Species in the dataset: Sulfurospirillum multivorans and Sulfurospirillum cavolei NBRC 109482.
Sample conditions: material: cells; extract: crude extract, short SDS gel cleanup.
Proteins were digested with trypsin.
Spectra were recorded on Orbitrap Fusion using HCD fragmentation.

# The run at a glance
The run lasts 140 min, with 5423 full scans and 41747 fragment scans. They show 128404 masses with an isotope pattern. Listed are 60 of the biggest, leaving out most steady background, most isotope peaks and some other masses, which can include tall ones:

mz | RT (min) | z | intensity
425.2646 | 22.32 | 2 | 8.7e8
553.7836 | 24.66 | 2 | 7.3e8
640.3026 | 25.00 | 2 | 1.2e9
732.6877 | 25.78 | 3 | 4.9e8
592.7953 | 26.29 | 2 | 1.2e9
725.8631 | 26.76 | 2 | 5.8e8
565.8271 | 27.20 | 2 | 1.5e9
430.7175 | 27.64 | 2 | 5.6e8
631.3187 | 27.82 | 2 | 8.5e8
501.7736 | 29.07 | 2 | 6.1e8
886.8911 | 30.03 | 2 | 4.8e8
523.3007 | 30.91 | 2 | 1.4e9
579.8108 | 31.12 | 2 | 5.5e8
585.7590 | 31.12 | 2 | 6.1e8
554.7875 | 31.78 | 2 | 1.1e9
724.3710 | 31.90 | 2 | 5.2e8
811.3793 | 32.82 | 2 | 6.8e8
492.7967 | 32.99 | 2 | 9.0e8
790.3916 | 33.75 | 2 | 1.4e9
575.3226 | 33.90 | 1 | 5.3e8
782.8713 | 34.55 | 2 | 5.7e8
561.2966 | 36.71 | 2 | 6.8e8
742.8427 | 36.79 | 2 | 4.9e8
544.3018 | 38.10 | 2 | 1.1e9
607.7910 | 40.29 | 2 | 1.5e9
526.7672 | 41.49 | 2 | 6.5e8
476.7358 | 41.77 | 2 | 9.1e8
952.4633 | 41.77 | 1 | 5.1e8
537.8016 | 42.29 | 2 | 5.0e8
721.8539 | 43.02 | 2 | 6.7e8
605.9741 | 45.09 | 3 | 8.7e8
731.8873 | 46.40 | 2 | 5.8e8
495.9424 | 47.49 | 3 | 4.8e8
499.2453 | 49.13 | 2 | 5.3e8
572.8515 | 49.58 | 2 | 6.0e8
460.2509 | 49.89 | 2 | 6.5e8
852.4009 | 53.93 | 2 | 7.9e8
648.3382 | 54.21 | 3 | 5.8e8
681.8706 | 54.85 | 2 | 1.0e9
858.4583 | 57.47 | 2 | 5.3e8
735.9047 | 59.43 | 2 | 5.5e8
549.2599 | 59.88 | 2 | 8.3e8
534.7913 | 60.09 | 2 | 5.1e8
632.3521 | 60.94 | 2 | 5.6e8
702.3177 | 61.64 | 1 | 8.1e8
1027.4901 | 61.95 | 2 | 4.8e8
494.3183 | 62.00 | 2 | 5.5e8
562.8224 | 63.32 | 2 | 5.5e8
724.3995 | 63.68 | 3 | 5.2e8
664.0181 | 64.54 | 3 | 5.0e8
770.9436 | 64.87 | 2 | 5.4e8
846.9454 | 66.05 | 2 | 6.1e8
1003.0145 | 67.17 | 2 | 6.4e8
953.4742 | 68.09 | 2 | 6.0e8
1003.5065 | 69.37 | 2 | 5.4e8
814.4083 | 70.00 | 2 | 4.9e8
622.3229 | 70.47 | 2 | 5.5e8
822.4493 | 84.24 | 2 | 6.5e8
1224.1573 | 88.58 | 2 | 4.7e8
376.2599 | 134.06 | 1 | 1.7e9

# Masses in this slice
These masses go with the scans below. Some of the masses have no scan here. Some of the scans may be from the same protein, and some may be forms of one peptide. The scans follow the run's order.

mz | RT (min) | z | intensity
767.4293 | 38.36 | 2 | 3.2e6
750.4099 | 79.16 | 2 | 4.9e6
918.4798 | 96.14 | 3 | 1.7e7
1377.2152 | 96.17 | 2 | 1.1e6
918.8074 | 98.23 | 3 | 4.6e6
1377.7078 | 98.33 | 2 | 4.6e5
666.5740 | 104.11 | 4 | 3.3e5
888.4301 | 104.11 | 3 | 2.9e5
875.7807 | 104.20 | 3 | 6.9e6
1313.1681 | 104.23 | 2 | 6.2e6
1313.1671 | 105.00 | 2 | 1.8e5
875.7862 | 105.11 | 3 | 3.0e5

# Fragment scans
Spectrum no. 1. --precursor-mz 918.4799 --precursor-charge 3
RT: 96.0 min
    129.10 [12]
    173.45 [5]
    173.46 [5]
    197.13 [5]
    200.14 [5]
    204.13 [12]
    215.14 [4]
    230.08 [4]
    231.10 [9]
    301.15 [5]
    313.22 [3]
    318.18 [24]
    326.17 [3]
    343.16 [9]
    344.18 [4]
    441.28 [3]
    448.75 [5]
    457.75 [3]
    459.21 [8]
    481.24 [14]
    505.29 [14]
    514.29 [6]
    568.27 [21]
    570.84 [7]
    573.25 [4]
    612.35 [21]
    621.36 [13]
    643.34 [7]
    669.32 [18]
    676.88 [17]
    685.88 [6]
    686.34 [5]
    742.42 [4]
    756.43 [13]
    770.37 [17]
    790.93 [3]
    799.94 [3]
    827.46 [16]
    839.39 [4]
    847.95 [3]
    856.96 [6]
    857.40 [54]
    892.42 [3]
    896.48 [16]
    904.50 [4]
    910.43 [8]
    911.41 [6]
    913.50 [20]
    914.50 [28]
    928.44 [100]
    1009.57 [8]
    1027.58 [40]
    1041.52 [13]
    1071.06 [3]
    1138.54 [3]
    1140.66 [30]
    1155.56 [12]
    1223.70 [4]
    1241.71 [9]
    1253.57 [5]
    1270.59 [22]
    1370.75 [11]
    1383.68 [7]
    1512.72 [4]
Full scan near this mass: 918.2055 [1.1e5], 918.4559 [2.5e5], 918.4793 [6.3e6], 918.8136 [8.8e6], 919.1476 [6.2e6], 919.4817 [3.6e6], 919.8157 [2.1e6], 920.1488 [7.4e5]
Possible identities:
* KALQSDIASLLTELDNIASTTSYNGK, high
From: Flagellin (SMUL_3194, A0AA86AP01)
Assigned peaks:
129.10 → y1-H2O
197.13 → LT-H2O internal
200.14 → b2
204.13 → y2
215.14 → LT internal
230.08 → DN internal
231.10 → TE internal
301.15 → y3-NH3
313.22 → b3
318.18 → y3
326.17 → LTE-H2O internal
343.16 → LDN internal
344.18 → LTE internal
441.28 → b4
448.75 → b9-H2O^2+
457.75 → b9^2+
459.21 → TELD internal
481.24 → y4
505.29 → b10-H2O^2+
514.29 → b10^2+
568.27 → y5
570.84 → b11^2+
612.35 → b12-H2O^2+
621.36 → b12^2+
643.34 → b6
669.32 → y6
676.88 → b13-H2O^2+
685.88 → b13^2+
742.42 → b14^2+
756.43 → b7
770.37 → y7
790.93 → b15-H2O^2+
799.94 → b15^2+
827.46 → b8
839.39 → y8-H2O
847.95 → b16-H2O^2+
856.96 → b16^2+
857.40 → y8
896.48 → b9-H2O
904.50 → b17-H2O^2+
910.43 → y9-H2O
911.41 → y9-NH3
913.50 → b17^2+
914.50 → b9
928.44 → y9
1009.57 → b10-H2O
1027.58 → b10
1041.52 → y10
1138.54 → y11-NH3
1140.66 → b11
1155.56 → y11
1223.70 → b12-H2O
1241.71 → b12
1253.57 → y12-NH3
1270.59 → y12
1370.75 → b13
1383.68 → y13
1512.72 → y14

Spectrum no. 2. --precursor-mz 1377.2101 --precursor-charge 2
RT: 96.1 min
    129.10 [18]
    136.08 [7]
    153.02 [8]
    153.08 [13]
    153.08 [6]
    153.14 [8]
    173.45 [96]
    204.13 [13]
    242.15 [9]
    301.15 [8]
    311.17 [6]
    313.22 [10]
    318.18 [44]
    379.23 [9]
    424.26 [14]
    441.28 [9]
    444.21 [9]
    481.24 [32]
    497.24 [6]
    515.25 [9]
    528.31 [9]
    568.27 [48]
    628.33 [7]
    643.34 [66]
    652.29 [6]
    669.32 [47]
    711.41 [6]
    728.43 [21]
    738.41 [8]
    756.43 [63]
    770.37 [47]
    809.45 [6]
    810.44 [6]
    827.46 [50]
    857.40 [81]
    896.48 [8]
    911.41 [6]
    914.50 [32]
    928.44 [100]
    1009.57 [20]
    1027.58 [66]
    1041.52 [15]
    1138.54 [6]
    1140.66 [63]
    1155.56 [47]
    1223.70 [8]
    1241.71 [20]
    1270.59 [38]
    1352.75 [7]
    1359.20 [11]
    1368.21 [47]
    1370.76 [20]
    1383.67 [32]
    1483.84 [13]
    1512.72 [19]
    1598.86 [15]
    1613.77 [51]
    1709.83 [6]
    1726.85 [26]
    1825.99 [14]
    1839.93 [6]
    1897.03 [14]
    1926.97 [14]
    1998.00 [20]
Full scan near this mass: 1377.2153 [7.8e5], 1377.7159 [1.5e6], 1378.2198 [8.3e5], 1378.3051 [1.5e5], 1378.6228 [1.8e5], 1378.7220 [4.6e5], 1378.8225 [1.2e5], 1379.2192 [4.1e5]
The same neutral mass as scan 1, in a different charge state and at about the same time. The peaks in common include scan 1's y7, y8, y9, y10, y11, y12, y13 and y14.
Possible identities:
* KALQSDIASLLTELDNIASTTSYNGK, high
From: Flagellin (SMUL_3194, A0AA86AP01)
Assigned peaks:
129.10 → y1-H2O
136.08 → immonium Y
204.13 → y2
242.15 → LQ internal
301.15 → y3-NH3
313.22 → b3
318.18 → y3
424.26 → b4-NH3
441.28 → b4
444.21 → LQSD internal
481.24 → y4
528.31 → b5
568.27 → y5
643.34 → b6
652.29 → y6-NH3
669.32 → y6
728.43 → a7
738.41 → b7-H2O
756.43 → b7
770.37 → y7
809.45 → b8-H2O
810.44 → b8-NH3
827.46 → b8
857.40 → y8
896.48 → b9-H2O
911.41 → y9-NH3
914.50 → b9
928.44 → y9
1009.57 → b10-H2O
1027.58 → b10
1041.52 → y10
1138.54 → y11-NH3
1140.66 → b11
1155.56 → y11
1223.70 → b12-H2O
1241.71 → b12
1270.59 → y12
1352.75 → b13-H2O
1368.21 → precursor-H2O^2+
1370.76 → b13
1383.67 → y13
1483.84 → b14
1512.72 → y14
1598.86 → b15
1613.77 → y15
1709.83 → y16-NH3
1726.85 → y16
1825.99 → b17
1839.93 → y17
1897.03 → b18
1926.97 → y18
1998.00 → y19

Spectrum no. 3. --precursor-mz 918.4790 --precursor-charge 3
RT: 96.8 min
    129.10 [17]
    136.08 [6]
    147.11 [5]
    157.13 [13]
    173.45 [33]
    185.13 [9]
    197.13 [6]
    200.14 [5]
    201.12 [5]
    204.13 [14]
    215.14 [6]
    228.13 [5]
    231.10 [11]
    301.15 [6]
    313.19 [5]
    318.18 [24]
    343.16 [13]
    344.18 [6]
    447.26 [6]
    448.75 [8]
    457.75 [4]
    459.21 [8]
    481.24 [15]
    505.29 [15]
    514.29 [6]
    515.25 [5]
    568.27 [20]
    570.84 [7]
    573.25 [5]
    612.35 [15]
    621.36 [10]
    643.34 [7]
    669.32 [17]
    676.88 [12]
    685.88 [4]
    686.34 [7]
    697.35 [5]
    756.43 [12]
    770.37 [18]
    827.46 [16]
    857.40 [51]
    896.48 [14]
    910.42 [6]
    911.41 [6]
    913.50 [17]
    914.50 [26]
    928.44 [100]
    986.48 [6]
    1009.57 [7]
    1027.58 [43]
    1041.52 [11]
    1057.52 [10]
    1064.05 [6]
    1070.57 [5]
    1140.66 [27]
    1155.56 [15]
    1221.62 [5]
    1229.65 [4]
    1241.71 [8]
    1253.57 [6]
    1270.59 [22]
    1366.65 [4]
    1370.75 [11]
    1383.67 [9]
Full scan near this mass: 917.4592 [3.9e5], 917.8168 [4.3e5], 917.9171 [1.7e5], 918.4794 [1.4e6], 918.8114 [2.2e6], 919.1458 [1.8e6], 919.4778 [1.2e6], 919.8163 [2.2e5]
The same precursor as scan 1. Recurring here: scan 1's y6, y7, y8, y9, y10, y11, y12 and y13.
Possible identities:
* KALQSDIASLLTELDNIASTTSYNGK, high
From: Flagellin (SMUL_3194, A0AA86AP01)
Assigned peaks:
129.10 → y1-H2O
136.08 → immonium Y
147.11 → y1
157.13 → AL-CO internal
185.13 → AL internal
197.13 → LT-H2O internal
200.14 → b2
201.12 → SL internal
204.13 → y2
215.14 → LT internal
228.13 → NI internal
231.10 → TE internal
301.15 → y3-NH3
313.19 → ALQ internal
318.18 → y3
343.16 → LDN internal
344.18 → LTE internal
448.75 → b9-H2O^2+
457.75 → b9^2+
459.21 → TELD internal
481.24 → y4
505.29 → b10-H2O^2+
514.29 → b10^2+
568.27 → y5
570.84 → b11^2+
612.35 → b12-H2O^2+
621.36 → b12^2+
643.34 → b6
669.32 → y6
676.88 → b13-H2O^2+
685.88 → b13^2+
756.43 → b7
770.37 → y7
827.46 → b8
857.40 → y8
896.48 → b9-H2O
910.42 → y9-H2O
911.41 → y9-NH3
913.50 → b17^2+
914.50 → b9
928.44 → y9
1009.57 → b10-H2O
1027.58 → b10
1041.52 → y10
1140.66 → b11
1155.56 → y11
1241.71 → b12
1253.57 → y12-NH3
1270.59 → y12
1366.65 → y13-NH3
1370.75 → b13
1383.67 → y13

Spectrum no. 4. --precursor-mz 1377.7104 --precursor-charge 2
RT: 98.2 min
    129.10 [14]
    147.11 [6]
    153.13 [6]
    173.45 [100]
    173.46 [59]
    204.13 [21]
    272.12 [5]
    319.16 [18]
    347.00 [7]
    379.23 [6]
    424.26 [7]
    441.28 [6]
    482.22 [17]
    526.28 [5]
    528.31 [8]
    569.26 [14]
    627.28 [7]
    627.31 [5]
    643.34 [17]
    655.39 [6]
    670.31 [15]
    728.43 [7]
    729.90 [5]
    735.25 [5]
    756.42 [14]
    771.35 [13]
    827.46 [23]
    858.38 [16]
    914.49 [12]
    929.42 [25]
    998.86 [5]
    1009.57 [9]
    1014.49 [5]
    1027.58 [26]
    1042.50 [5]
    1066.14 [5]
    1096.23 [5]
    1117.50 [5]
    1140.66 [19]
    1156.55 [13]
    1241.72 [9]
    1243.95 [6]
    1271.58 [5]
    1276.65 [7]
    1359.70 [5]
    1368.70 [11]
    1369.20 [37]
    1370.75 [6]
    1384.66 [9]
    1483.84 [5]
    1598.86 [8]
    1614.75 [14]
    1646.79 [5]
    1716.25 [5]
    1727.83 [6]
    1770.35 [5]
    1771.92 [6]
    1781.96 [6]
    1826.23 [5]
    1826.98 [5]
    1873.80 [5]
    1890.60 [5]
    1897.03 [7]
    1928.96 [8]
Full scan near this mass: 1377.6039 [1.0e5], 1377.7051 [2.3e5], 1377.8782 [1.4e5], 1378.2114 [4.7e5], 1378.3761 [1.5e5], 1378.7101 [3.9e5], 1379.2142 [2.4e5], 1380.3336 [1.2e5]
Compared with scan 1, the neutral mass is about 0.99 Da heavier. Recurring here: scan 1's b7, b8, b9, b10, b11, b12, b13 and y2. Moved by the same mass: scan 1's y3 to 319.16, y4 to 482.22, y5 to 569.26, y6 to 670.31, y7 to 771.35.
Possible identities:
* KALQSDIASLLTELDNIASTTSYN(deam)GK, high
From: Flagellin (SMUL_3194, A0AA86AP01)
Assigned peaks:
129.10 → y1-H2O
147.11 → y1
204.13 → y2
319.16 → y3
424.26 → b4-NH3
441.28 → b4
482.22 → y4
528.31 → b5
569.26 → y5
643.34 → b6
670.31 → y6
728.43 → a7
756.42 → b7
771.35 → y7
827.46 → b8
858.38 → y8
914.49 → b9
929.42 → y9
1009.57 → b10-H2O
1027.58 → b10
1042.50 → y10
1140.66 → b11
1156.55 → y11
1241.72 → b12
1271.58 → y12
1368.70 → precursor-H2O^2+
1369.20 → precursor-NH3^2+
1370.75 → b13
1384.66 → y13
1483.84 → b14
1598.86 → b15
1614.75 → y15
1727.83 → y16
1897.03 → b18

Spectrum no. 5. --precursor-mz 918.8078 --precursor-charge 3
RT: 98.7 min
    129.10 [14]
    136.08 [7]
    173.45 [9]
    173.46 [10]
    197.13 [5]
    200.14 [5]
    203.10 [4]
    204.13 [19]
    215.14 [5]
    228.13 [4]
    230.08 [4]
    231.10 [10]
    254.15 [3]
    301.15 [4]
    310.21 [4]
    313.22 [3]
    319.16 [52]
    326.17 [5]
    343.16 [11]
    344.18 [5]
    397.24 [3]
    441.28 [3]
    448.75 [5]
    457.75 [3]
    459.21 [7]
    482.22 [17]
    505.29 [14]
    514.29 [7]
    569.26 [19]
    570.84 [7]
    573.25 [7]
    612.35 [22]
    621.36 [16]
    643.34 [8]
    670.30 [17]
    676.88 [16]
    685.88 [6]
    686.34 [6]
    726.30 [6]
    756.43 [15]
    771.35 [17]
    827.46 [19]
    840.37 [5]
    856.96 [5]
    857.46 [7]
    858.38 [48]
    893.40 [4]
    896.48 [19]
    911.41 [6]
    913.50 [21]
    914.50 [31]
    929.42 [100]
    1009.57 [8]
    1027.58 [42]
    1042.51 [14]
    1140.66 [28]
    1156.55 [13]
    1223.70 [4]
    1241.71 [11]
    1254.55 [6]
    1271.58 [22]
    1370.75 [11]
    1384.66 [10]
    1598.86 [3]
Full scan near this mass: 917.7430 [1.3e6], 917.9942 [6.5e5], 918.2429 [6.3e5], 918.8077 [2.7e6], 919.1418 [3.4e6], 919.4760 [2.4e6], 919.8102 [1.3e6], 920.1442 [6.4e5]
Same neutral mass as scan 4, at another charge and at about the same time. The peaks in common include scan 4's y6, y7, y8, y9, y10, y11, y12 and y13.
Possible identities:
* KALQSDIASLLTELDNIASTTSYN(deam)GK, high
From: Flagellin (SMUL_3194, A0AA86AP01)
Assigned peaks:
129.10 → y1-H2O
136.08 → immonium Y
197.13 → LT-H2O internal
200.14 → b2
203.10 → TT internal
204.13 → y2
215.14 → LT internal
228.13 → NI internal
230.08 → DN internal
231.10 → TE internal
301.15 → y3-H2O
313.22 → b3
319.16 → y3
326.17 → LTE-H2O internal
343.16 → LDN internal
344.18 → LTE internal
441.28 → b4
448.75 → b9-H2O^2+
457.75 → b9^2+
459.21 → TELD internal
482.22 → y4
505.29 → b10-H2O^2+
514.29 → b10^2+
569.26 → y5
570.84 → b11^2+
612.35 → b12-H2O^2+
621.36 → b12^2+
643.34 → b6
670.30 → y6
676.88 → b13-H2O^2+
685.88 → b13^2+
756.43 → b7
771.35 → y7
827.46 → b8
840.37 → y8-H2O
856.96 → b16^2+
857.46 → b16^2+ isotope
858.38 → y8
896.48 → b9-H2O
911.41 → y9-H2O
913.50 → b17^2+
914.50 → b9
929.42 → y9
1009.57 → b10-H2O
1027.58 → b10
1042.51 → y10
1140.66 → b11
1156.55 → y11
1223.70 → b12-H2O
1241.71 → b12
1254.55 → y12-NH3
1271.58 → y12
1370.75 → b13
1384.66 → y13
1598.86 → b15

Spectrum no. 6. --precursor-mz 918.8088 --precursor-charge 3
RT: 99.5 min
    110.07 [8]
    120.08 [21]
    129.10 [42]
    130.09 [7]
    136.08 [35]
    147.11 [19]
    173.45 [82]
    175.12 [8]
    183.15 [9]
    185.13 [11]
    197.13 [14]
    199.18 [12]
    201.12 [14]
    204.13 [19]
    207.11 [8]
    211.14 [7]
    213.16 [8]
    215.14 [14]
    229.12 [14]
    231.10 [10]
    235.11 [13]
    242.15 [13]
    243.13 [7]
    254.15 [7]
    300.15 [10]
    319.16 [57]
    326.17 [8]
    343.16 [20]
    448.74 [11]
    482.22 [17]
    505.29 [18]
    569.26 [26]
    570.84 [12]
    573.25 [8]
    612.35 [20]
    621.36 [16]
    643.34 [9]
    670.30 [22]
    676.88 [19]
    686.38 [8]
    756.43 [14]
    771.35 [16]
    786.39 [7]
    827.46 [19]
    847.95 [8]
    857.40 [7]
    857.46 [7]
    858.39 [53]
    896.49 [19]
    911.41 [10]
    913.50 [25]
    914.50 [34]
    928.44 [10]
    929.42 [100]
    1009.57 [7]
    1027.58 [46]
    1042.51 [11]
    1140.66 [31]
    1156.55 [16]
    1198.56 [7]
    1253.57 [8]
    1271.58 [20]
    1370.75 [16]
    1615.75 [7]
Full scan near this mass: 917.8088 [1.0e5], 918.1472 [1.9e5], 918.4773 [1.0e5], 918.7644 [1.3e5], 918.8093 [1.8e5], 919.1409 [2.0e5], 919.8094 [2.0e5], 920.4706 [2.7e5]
The same neutral mass as scan 4, at another charge. Recurring here: scan 4's y5, y6, y7, y8, y9, y10, y11 and y12.
Possible identities:
* KALQSDIASLLTELDNIASTTSYN(deam)GK, high
From: Flagellin (SMUL_3194, A0AA86AP01)
Assigned peaks:
129.10 → y1-H2O
130.09 → y1-NH3
136.08 → immonium Y
147.11 → y1
185.13 → AL internal
197.13 → LT-H2O internal
201.12 → SL internal
204.13 → y2
215.14 → LT internal
229.12 → DI internal
231.10 → TE internal
242.15 → LQ internal
243.13 → EL internal
300.15 → DIA internal
319.16 → y3
343.16 → LDN internal
448.74 → b9-H2O^2+
482.22 → y4
505.29 → b10-H2O^2+
569.26 → y5
570.84 → b11^2+
612.35 → b12-H2O^2+
621.36 → b12^2+
643.34 → b6
670.30 → y6
676.88 → b13-H2O^2+
756.43 → b7
771.35 → y7
827.46 → b8
847.95 → b16-H2O^2+
858.39 → y8
896.49 → b9-H2O
911.41 → y9-H2O
913.50 → b17^2+
914.50 → b9
929.42 → y9
1009.57 → b10-H2O
1027.58 → b10
1042.51 → y10
1140.66 → b11
1156.55 → y11
1253.57 → y12-H2O
1271.58 → y12
1370.75 → b13

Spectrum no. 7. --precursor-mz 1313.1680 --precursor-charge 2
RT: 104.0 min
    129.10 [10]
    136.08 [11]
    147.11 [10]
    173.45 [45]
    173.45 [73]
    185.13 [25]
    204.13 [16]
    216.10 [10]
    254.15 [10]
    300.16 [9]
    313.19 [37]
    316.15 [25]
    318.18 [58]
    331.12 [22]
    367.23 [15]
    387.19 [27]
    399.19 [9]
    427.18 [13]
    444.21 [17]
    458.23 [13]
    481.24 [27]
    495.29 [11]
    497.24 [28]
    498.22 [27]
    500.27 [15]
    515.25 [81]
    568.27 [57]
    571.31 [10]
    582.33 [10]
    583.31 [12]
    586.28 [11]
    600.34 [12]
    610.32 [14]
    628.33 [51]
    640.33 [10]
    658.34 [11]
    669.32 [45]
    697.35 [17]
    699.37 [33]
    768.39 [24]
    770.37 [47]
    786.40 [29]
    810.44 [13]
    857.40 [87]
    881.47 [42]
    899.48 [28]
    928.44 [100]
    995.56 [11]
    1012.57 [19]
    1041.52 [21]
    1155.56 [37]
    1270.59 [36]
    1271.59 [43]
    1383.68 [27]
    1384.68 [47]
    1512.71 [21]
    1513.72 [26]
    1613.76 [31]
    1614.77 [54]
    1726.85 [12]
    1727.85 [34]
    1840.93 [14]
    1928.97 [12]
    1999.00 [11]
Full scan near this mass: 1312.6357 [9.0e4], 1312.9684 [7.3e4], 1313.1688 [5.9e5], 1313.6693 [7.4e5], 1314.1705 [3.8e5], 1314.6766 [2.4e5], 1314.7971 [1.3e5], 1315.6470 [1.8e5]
Against scan 2, this peptide measures about 128.08 Da lighter. Shared peaks include that scan's y9, y10, y11, y12, y13, y14, y15 and y16. Shifted by that mass: scan 2's b6 to 515.25 (b5 here), b7 to 628.33 (b6 here), b8 to 699.37 (b7 here), b9 to 786.40 (b8 here), b10 to 899.48 (b9 here).
Possible identities:
* ALQSDIASLLTELDNIASTTSYNGK, high
From: Flagellin (SMUL_3194, A0AA86AP01)
Assigned peaks:
129.10 → y1-H2O
136.08 → immonium Y
147.11 → y1
185.13 → b2
204.13 → y2
216.10 → QS internal
300.16 → DIA internal
313.19 → b3
316.15 → SDI internal
318.18 → y3
331.12 → QSD internal
387.19 → SDIA internal
444.21 → LQSD internal
481.24 → y4
497.24 → b5-H2O
498.22 → b5-NH3
515.25 → b5
568.27 → y5
600.34 → a6
610.32 → b6-H2O
628.33 → b6
669.32 → y6
699.37 → b7
768.39 → b8-H2O
770.37 → y7
786.40 → b8
857.40 → y8
881.47 → b9-H2O
899.48 → b9
928.44 → y9
1012.57 → b10
1041.52 → y10
1155.56 → y11
1270.59 → y12
1271.59 → y12 isotope
1383.68 → y13
1512.71 → y14
1513.72 → y14 isotope
1613.76 → y15
1614.77 → y15 isotope
1726.85 → y16

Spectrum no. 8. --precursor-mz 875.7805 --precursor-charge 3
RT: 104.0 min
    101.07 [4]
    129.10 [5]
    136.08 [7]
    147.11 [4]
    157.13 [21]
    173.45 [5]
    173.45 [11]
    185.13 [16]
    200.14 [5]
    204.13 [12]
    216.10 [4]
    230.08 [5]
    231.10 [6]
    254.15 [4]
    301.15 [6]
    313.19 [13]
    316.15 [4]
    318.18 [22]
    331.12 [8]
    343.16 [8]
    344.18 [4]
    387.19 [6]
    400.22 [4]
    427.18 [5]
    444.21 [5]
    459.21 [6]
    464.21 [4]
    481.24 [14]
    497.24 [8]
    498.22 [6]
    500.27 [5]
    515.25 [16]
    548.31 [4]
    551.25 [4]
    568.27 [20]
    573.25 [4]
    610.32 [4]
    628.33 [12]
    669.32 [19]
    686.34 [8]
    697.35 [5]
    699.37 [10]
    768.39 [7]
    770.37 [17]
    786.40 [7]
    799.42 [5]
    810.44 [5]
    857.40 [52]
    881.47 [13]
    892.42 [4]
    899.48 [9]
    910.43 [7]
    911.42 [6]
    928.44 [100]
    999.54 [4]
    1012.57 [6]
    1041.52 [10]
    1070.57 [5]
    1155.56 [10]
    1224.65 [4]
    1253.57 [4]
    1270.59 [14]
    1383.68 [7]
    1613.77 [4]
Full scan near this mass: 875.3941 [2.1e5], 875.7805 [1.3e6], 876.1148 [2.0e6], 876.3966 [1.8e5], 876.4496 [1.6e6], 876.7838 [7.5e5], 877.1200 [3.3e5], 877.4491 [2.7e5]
Same neutral mass as scan 7, at another charge and at about the same time. The peaks in common include scan 7's y7, y8, y9, y10, y11, y12, y13 and y15.
Possible identities:
* ALQSDIASLLTELDNIASTTSYNGK, high
From: Flagellin (SMUL_3194, A0AA86AP01)
Assigned peaks:
101.07 → immonium Q
129.10 → y1-H2O
136.08 → immonium Y
147.11 → y1
157.13 → a2
185.13 → b2
204.13 → y2
216.10 → QS internal
230.08 → DN internal
231.10 → TE internal
301.15 → y3-NH3
313.19 → b3
316.15 → SDI internal
318.18 → y3
331.12 → QSD internal
343.16 → LDN internal
344.18 → LTE internal
387.19 → SDIA internal
400.22 → b4
444.21 → LQSD internal
459.21 → TELD internal
464.21 → y4-NH3
481.24 → y4
497.24 → b5-H2O
498.22 → b5-NH3
515.25 → b5
551.25 → y5-NH3
568.27 → y5
610.32 → b6-H2O
628.33 → b6
669.32 → y6
699.37 → b7
768.39 → b8-H2O
770.37 → y7
786.40 → b8
857.40 → y8
881.47 → b9-H2O
899.48 → b9
910.43 → y9-H2O
911.42 → y9-NH3
928.44 → y9
1012.57 → b10
1041.52 → y10
1155.56 → y11
1224.65 → b12-H2O
1253.57 → y12-NH3
1270.59 → y12
1383.68 → y13
1613.77 → y15

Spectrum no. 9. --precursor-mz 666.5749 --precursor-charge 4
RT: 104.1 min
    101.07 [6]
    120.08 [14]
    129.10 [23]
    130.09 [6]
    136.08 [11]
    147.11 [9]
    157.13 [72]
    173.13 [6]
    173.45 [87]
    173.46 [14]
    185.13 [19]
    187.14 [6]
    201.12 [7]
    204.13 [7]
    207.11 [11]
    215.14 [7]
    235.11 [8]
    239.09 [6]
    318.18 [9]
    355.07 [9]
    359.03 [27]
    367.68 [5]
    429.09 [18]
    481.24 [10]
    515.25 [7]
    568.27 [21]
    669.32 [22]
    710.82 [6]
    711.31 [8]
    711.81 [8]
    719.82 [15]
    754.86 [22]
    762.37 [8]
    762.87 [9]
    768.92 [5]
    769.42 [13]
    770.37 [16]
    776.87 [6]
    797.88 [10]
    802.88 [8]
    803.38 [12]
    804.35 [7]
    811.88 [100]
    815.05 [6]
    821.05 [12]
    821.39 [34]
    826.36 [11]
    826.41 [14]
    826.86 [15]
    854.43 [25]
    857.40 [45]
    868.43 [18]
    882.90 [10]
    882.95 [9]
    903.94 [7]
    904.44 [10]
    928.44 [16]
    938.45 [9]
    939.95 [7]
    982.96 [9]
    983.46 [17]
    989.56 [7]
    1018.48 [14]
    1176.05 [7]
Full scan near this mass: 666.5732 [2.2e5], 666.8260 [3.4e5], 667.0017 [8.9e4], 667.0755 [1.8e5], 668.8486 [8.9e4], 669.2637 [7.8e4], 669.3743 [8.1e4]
Relative to scan 7, the neutral mass is about 37.95 Da heavier. Shared peaks include that scan's y2, y3, y4, y5, y6, y7, y8 and y9.
Possible identities:
* ALQSDIASLLTELDNIASTTSYNGK + a calcium ion in place of two protons (+37.947 Da) (site open), fairly high
From: Flagellin (SMUL_3194, A0AA86AP01)
Assigned peaks:
101.07 → immonium Q
129.10 → y1-H2O
130.09 → y1-NH3
136.08 → immonium Y
147.11 → y1
157.13 → a2
185.13 → b2
204.13 → y2
318.18 → y3
481.24 → y4
515.25 → b5
568.27 → y5
669.32 → y6
711.31 → y13^2+
711.81 → y13^2+ isotope
770.37 → y7
826.36 → y15^2+
826.86 → y15^2+ isotope
857.40 → y8
882.90 → y16^2+
928.44 → y9
982.96 → y18^2+
983.46 → y18^2+ isotope
1018.48 → y19^2+
1176.05 → y22^2+

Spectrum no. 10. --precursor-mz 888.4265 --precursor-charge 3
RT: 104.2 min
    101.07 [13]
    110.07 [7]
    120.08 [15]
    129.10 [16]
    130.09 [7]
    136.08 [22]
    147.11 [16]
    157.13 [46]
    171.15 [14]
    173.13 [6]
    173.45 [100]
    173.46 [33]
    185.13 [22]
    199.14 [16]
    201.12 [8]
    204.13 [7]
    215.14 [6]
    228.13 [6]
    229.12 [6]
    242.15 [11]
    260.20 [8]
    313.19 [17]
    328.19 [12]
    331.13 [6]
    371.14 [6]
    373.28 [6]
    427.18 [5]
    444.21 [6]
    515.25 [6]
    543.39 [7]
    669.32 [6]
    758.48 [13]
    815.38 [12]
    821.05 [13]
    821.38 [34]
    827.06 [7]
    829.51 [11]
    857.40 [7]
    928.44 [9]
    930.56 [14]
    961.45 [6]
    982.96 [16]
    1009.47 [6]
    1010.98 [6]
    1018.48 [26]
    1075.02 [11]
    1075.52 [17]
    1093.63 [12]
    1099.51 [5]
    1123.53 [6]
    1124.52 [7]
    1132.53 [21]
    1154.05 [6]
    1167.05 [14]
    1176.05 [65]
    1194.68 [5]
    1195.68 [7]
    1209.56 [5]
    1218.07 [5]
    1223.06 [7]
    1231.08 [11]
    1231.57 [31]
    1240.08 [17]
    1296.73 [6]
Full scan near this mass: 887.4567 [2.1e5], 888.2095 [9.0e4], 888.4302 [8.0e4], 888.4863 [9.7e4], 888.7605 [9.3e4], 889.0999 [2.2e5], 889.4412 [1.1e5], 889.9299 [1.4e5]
Possible identities:
* ALQSDIASLLTELDNIASTTSYNGK plus a calcium ion in place of two protons (+37.947 Da), site not determined, low
From: Flagellin (SMUL_3194, A0AA86AP01), if the peptide is right
Assigned peaks:
101.07 → immonium Q
129.10 → y1-H2O
130.09 → y1-NH3
136.08 → immonium Y
147.11 → y1
157.13 → a2
173.13 → SL-CO internal
185.13 → b2
201.12 → SL internal
204.13 → y2
215.14 → LT internal
228.13 → NI internal
229.12 → DI internal
242.15 → LQ internal
313.19 → b3
331.13 → QSD internal
444.21 → LQSD internal
515.25 → b5
669.32 → y6
827.06 → y23^3+
857.40 → y8
928.44 → y9
982.96 → y18^2+
1009.47 → y19-H2O^2+
1018.48 → y19^2+
1075.02 → y20^2+
1075.52 → y20^2+ isotope
1123.53 → y21-H2O^2+
1132.53 → y21^2+
1167.05 → y22-H2O^2+
1176.05 → y22^2+
1231.08 → y23-H2O^2+
1231.57 → y23-NH3^2+
1240.08 → y23^2+

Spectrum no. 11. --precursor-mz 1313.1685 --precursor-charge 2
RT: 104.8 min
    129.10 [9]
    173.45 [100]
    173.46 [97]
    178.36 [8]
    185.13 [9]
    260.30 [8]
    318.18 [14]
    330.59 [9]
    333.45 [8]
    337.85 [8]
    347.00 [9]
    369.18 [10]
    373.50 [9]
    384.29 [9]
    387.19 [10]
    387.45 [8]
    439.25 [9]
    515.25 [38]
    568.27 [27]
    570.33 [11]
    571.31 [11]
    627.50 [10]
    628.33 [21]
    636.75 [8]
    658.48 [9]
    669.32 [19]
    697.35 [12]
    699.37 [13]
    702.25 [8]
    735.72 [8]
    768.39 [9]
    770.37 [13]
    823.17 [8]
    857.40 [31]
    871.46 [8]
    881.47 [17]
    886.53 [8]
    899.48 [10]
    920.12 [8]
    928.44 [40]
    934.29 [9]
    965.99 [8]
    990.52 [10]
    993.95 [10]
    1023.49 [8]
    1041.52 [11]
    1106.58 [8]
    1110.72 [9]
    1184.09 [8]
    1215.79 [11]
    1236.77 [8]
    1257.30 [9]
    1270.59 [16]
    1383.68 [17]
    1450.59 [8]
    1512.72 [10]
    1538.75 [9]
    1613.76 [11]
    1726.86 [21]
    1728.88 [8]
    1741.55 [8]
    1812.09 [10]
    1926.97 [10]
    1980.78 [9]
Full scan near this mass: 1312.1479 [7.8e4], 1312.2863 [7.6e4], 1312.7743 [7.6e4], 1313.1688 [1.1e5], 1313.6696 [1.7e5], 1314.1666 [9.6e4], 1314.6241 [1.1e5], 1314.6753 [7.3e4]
Same precursor as scan 7. Recurring here: scan 7's y8, y9, y10, y12, y13, y14, y15 and y16.
Possible identities:
* ALQSDIASLLTELDNIASTTSYNGK, high
From: Flagellin (SMUL_3194, A0AA86AP01)
Assigned peaks:
129.10 → y1-H2O
185.13 → b2
318.18 → y3
387.19 → SDIA internal
515.25 → b5
568.27 → y5
628.33 → b6
669.32 → y6
699.37 → b7
768.39 → b8-H2O
770.37 → y7
857.40 → y8
881.47 → b9-H2O
899.48 → b9
928.44 → y9
1041.52 → y10
1270.59 → y12
1383.68 → y13
1512.72 → y14
1613.76 → y15
1726.86 → y16
1926.97 → y18

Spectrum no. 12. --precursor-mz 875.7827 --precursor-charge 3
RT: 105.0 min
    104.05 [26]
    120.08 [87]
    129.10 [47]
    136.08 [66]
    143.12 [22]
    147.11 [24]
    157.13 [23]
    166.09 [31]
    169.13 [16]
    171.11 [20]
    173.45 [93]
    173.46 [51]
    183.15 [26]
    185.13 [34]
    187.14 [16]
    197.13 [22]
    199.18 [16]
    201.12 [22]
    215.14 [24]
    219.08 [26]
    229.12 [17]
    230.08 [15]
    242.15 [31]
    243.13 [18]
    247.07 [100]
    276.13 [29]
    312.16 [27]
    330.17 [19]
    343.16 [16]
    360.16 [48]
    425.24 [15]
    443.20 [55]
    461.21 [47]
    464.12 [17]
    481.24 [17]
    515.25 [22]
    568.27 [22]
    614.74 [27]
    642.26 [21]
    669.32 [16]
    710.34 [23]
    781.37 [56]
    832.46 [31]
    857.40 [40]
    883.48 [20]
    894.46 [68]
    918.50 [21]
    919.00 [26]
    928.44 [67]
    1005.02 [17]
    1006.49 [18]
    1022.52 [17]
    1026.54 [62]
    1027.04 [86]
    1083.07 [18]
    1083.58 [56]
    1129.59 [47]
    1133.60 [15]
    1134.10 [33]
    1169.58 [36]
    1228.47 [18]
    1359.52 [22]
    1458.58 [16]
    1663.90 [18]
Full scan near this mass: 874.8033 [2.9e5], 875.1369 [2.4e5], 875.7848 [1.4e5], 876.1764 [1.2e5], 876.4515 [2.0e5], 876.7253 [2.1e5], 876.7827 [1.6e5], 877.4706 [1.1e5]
The same neutral mass as scan 11, at another charge and at about the same time. Shared peaks include scan 11's b2, b5, y5, y6, y8 and y9.
Possible identities:
* ALQSDIASLLTELDNIASTTSYNGK, fairly high
From: Flagellin (SMUL_3194, A0AA86AP01)
Assigned peaks:
129.10 → y1-H2O
136.08 → immonium Y
147.11 → y1
157.13 → a2
185.13 → b2
481.24 → y4
515.25 → b5
568.27 → y5
669.32 → y6
857.40 → y8
928.44 → y9

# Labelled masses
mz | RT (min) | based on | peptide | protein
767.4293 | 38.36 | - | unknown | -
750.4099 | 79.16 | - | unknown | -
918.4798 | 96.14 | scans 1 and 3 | KALQSDIASLLTELDNIASTTSYNGK | Flagellin (A0AA86AP01)
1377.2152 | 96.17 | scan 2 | KALQSDIASLLTELDNIASTTSYNGK | Flagellin (A0AA86AP01)
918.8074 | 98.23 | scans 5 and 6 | KALQSDIASLLTELDNIASTTSYN(deam)GK | Flagellin (A0AA86AP01)
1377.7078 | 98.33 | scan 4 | KALQSDIASLLTELDNIASTTSYN(deam)GK | Flagellin (A0AA86AP01)
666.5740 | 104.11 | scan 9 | ALQSDIASLLTELDNIASTTSYNGK with a calcium ion in place of two protons (+37.947 Da); the site is not settled | Flagellin (A0AA86AP01)
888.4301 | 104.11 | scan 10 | ALQSDIASLLTELDNIASTTSYNGK with a calcium ion in place of two protons (+37.947 Da) (unlocalised) (only a guess) | Flagellin (A0AA86AP01), if the peptide is right
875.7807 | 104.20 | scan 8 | ALQSDIASLLTELDNIASTTSYNGK | Flagellin (A0AA86AP01)
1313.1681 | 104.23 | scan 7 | ALQSDIASLLTELDNIASTTSYNGK | Flagellin (A0AA86AP01)
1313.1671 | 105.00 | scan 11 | ALQSDIASLLTELDNIASTTSYNGK | Flagellin (A0AA86AP01)
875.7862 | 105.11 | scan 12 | ALQSDIASLLTELDNIASTTSYNGK | Flagellin (A0AA86AP01)

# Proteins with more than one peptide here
- Scans 1, 2, 3, 4, 5, 6, 7, 8, 9, 11 and 12: 2 peptides of Flagellin (SMUL_3194, A0AA86AP01). These scans cover residues 110-135 of its 493 residues. Scan 10 may belong here too.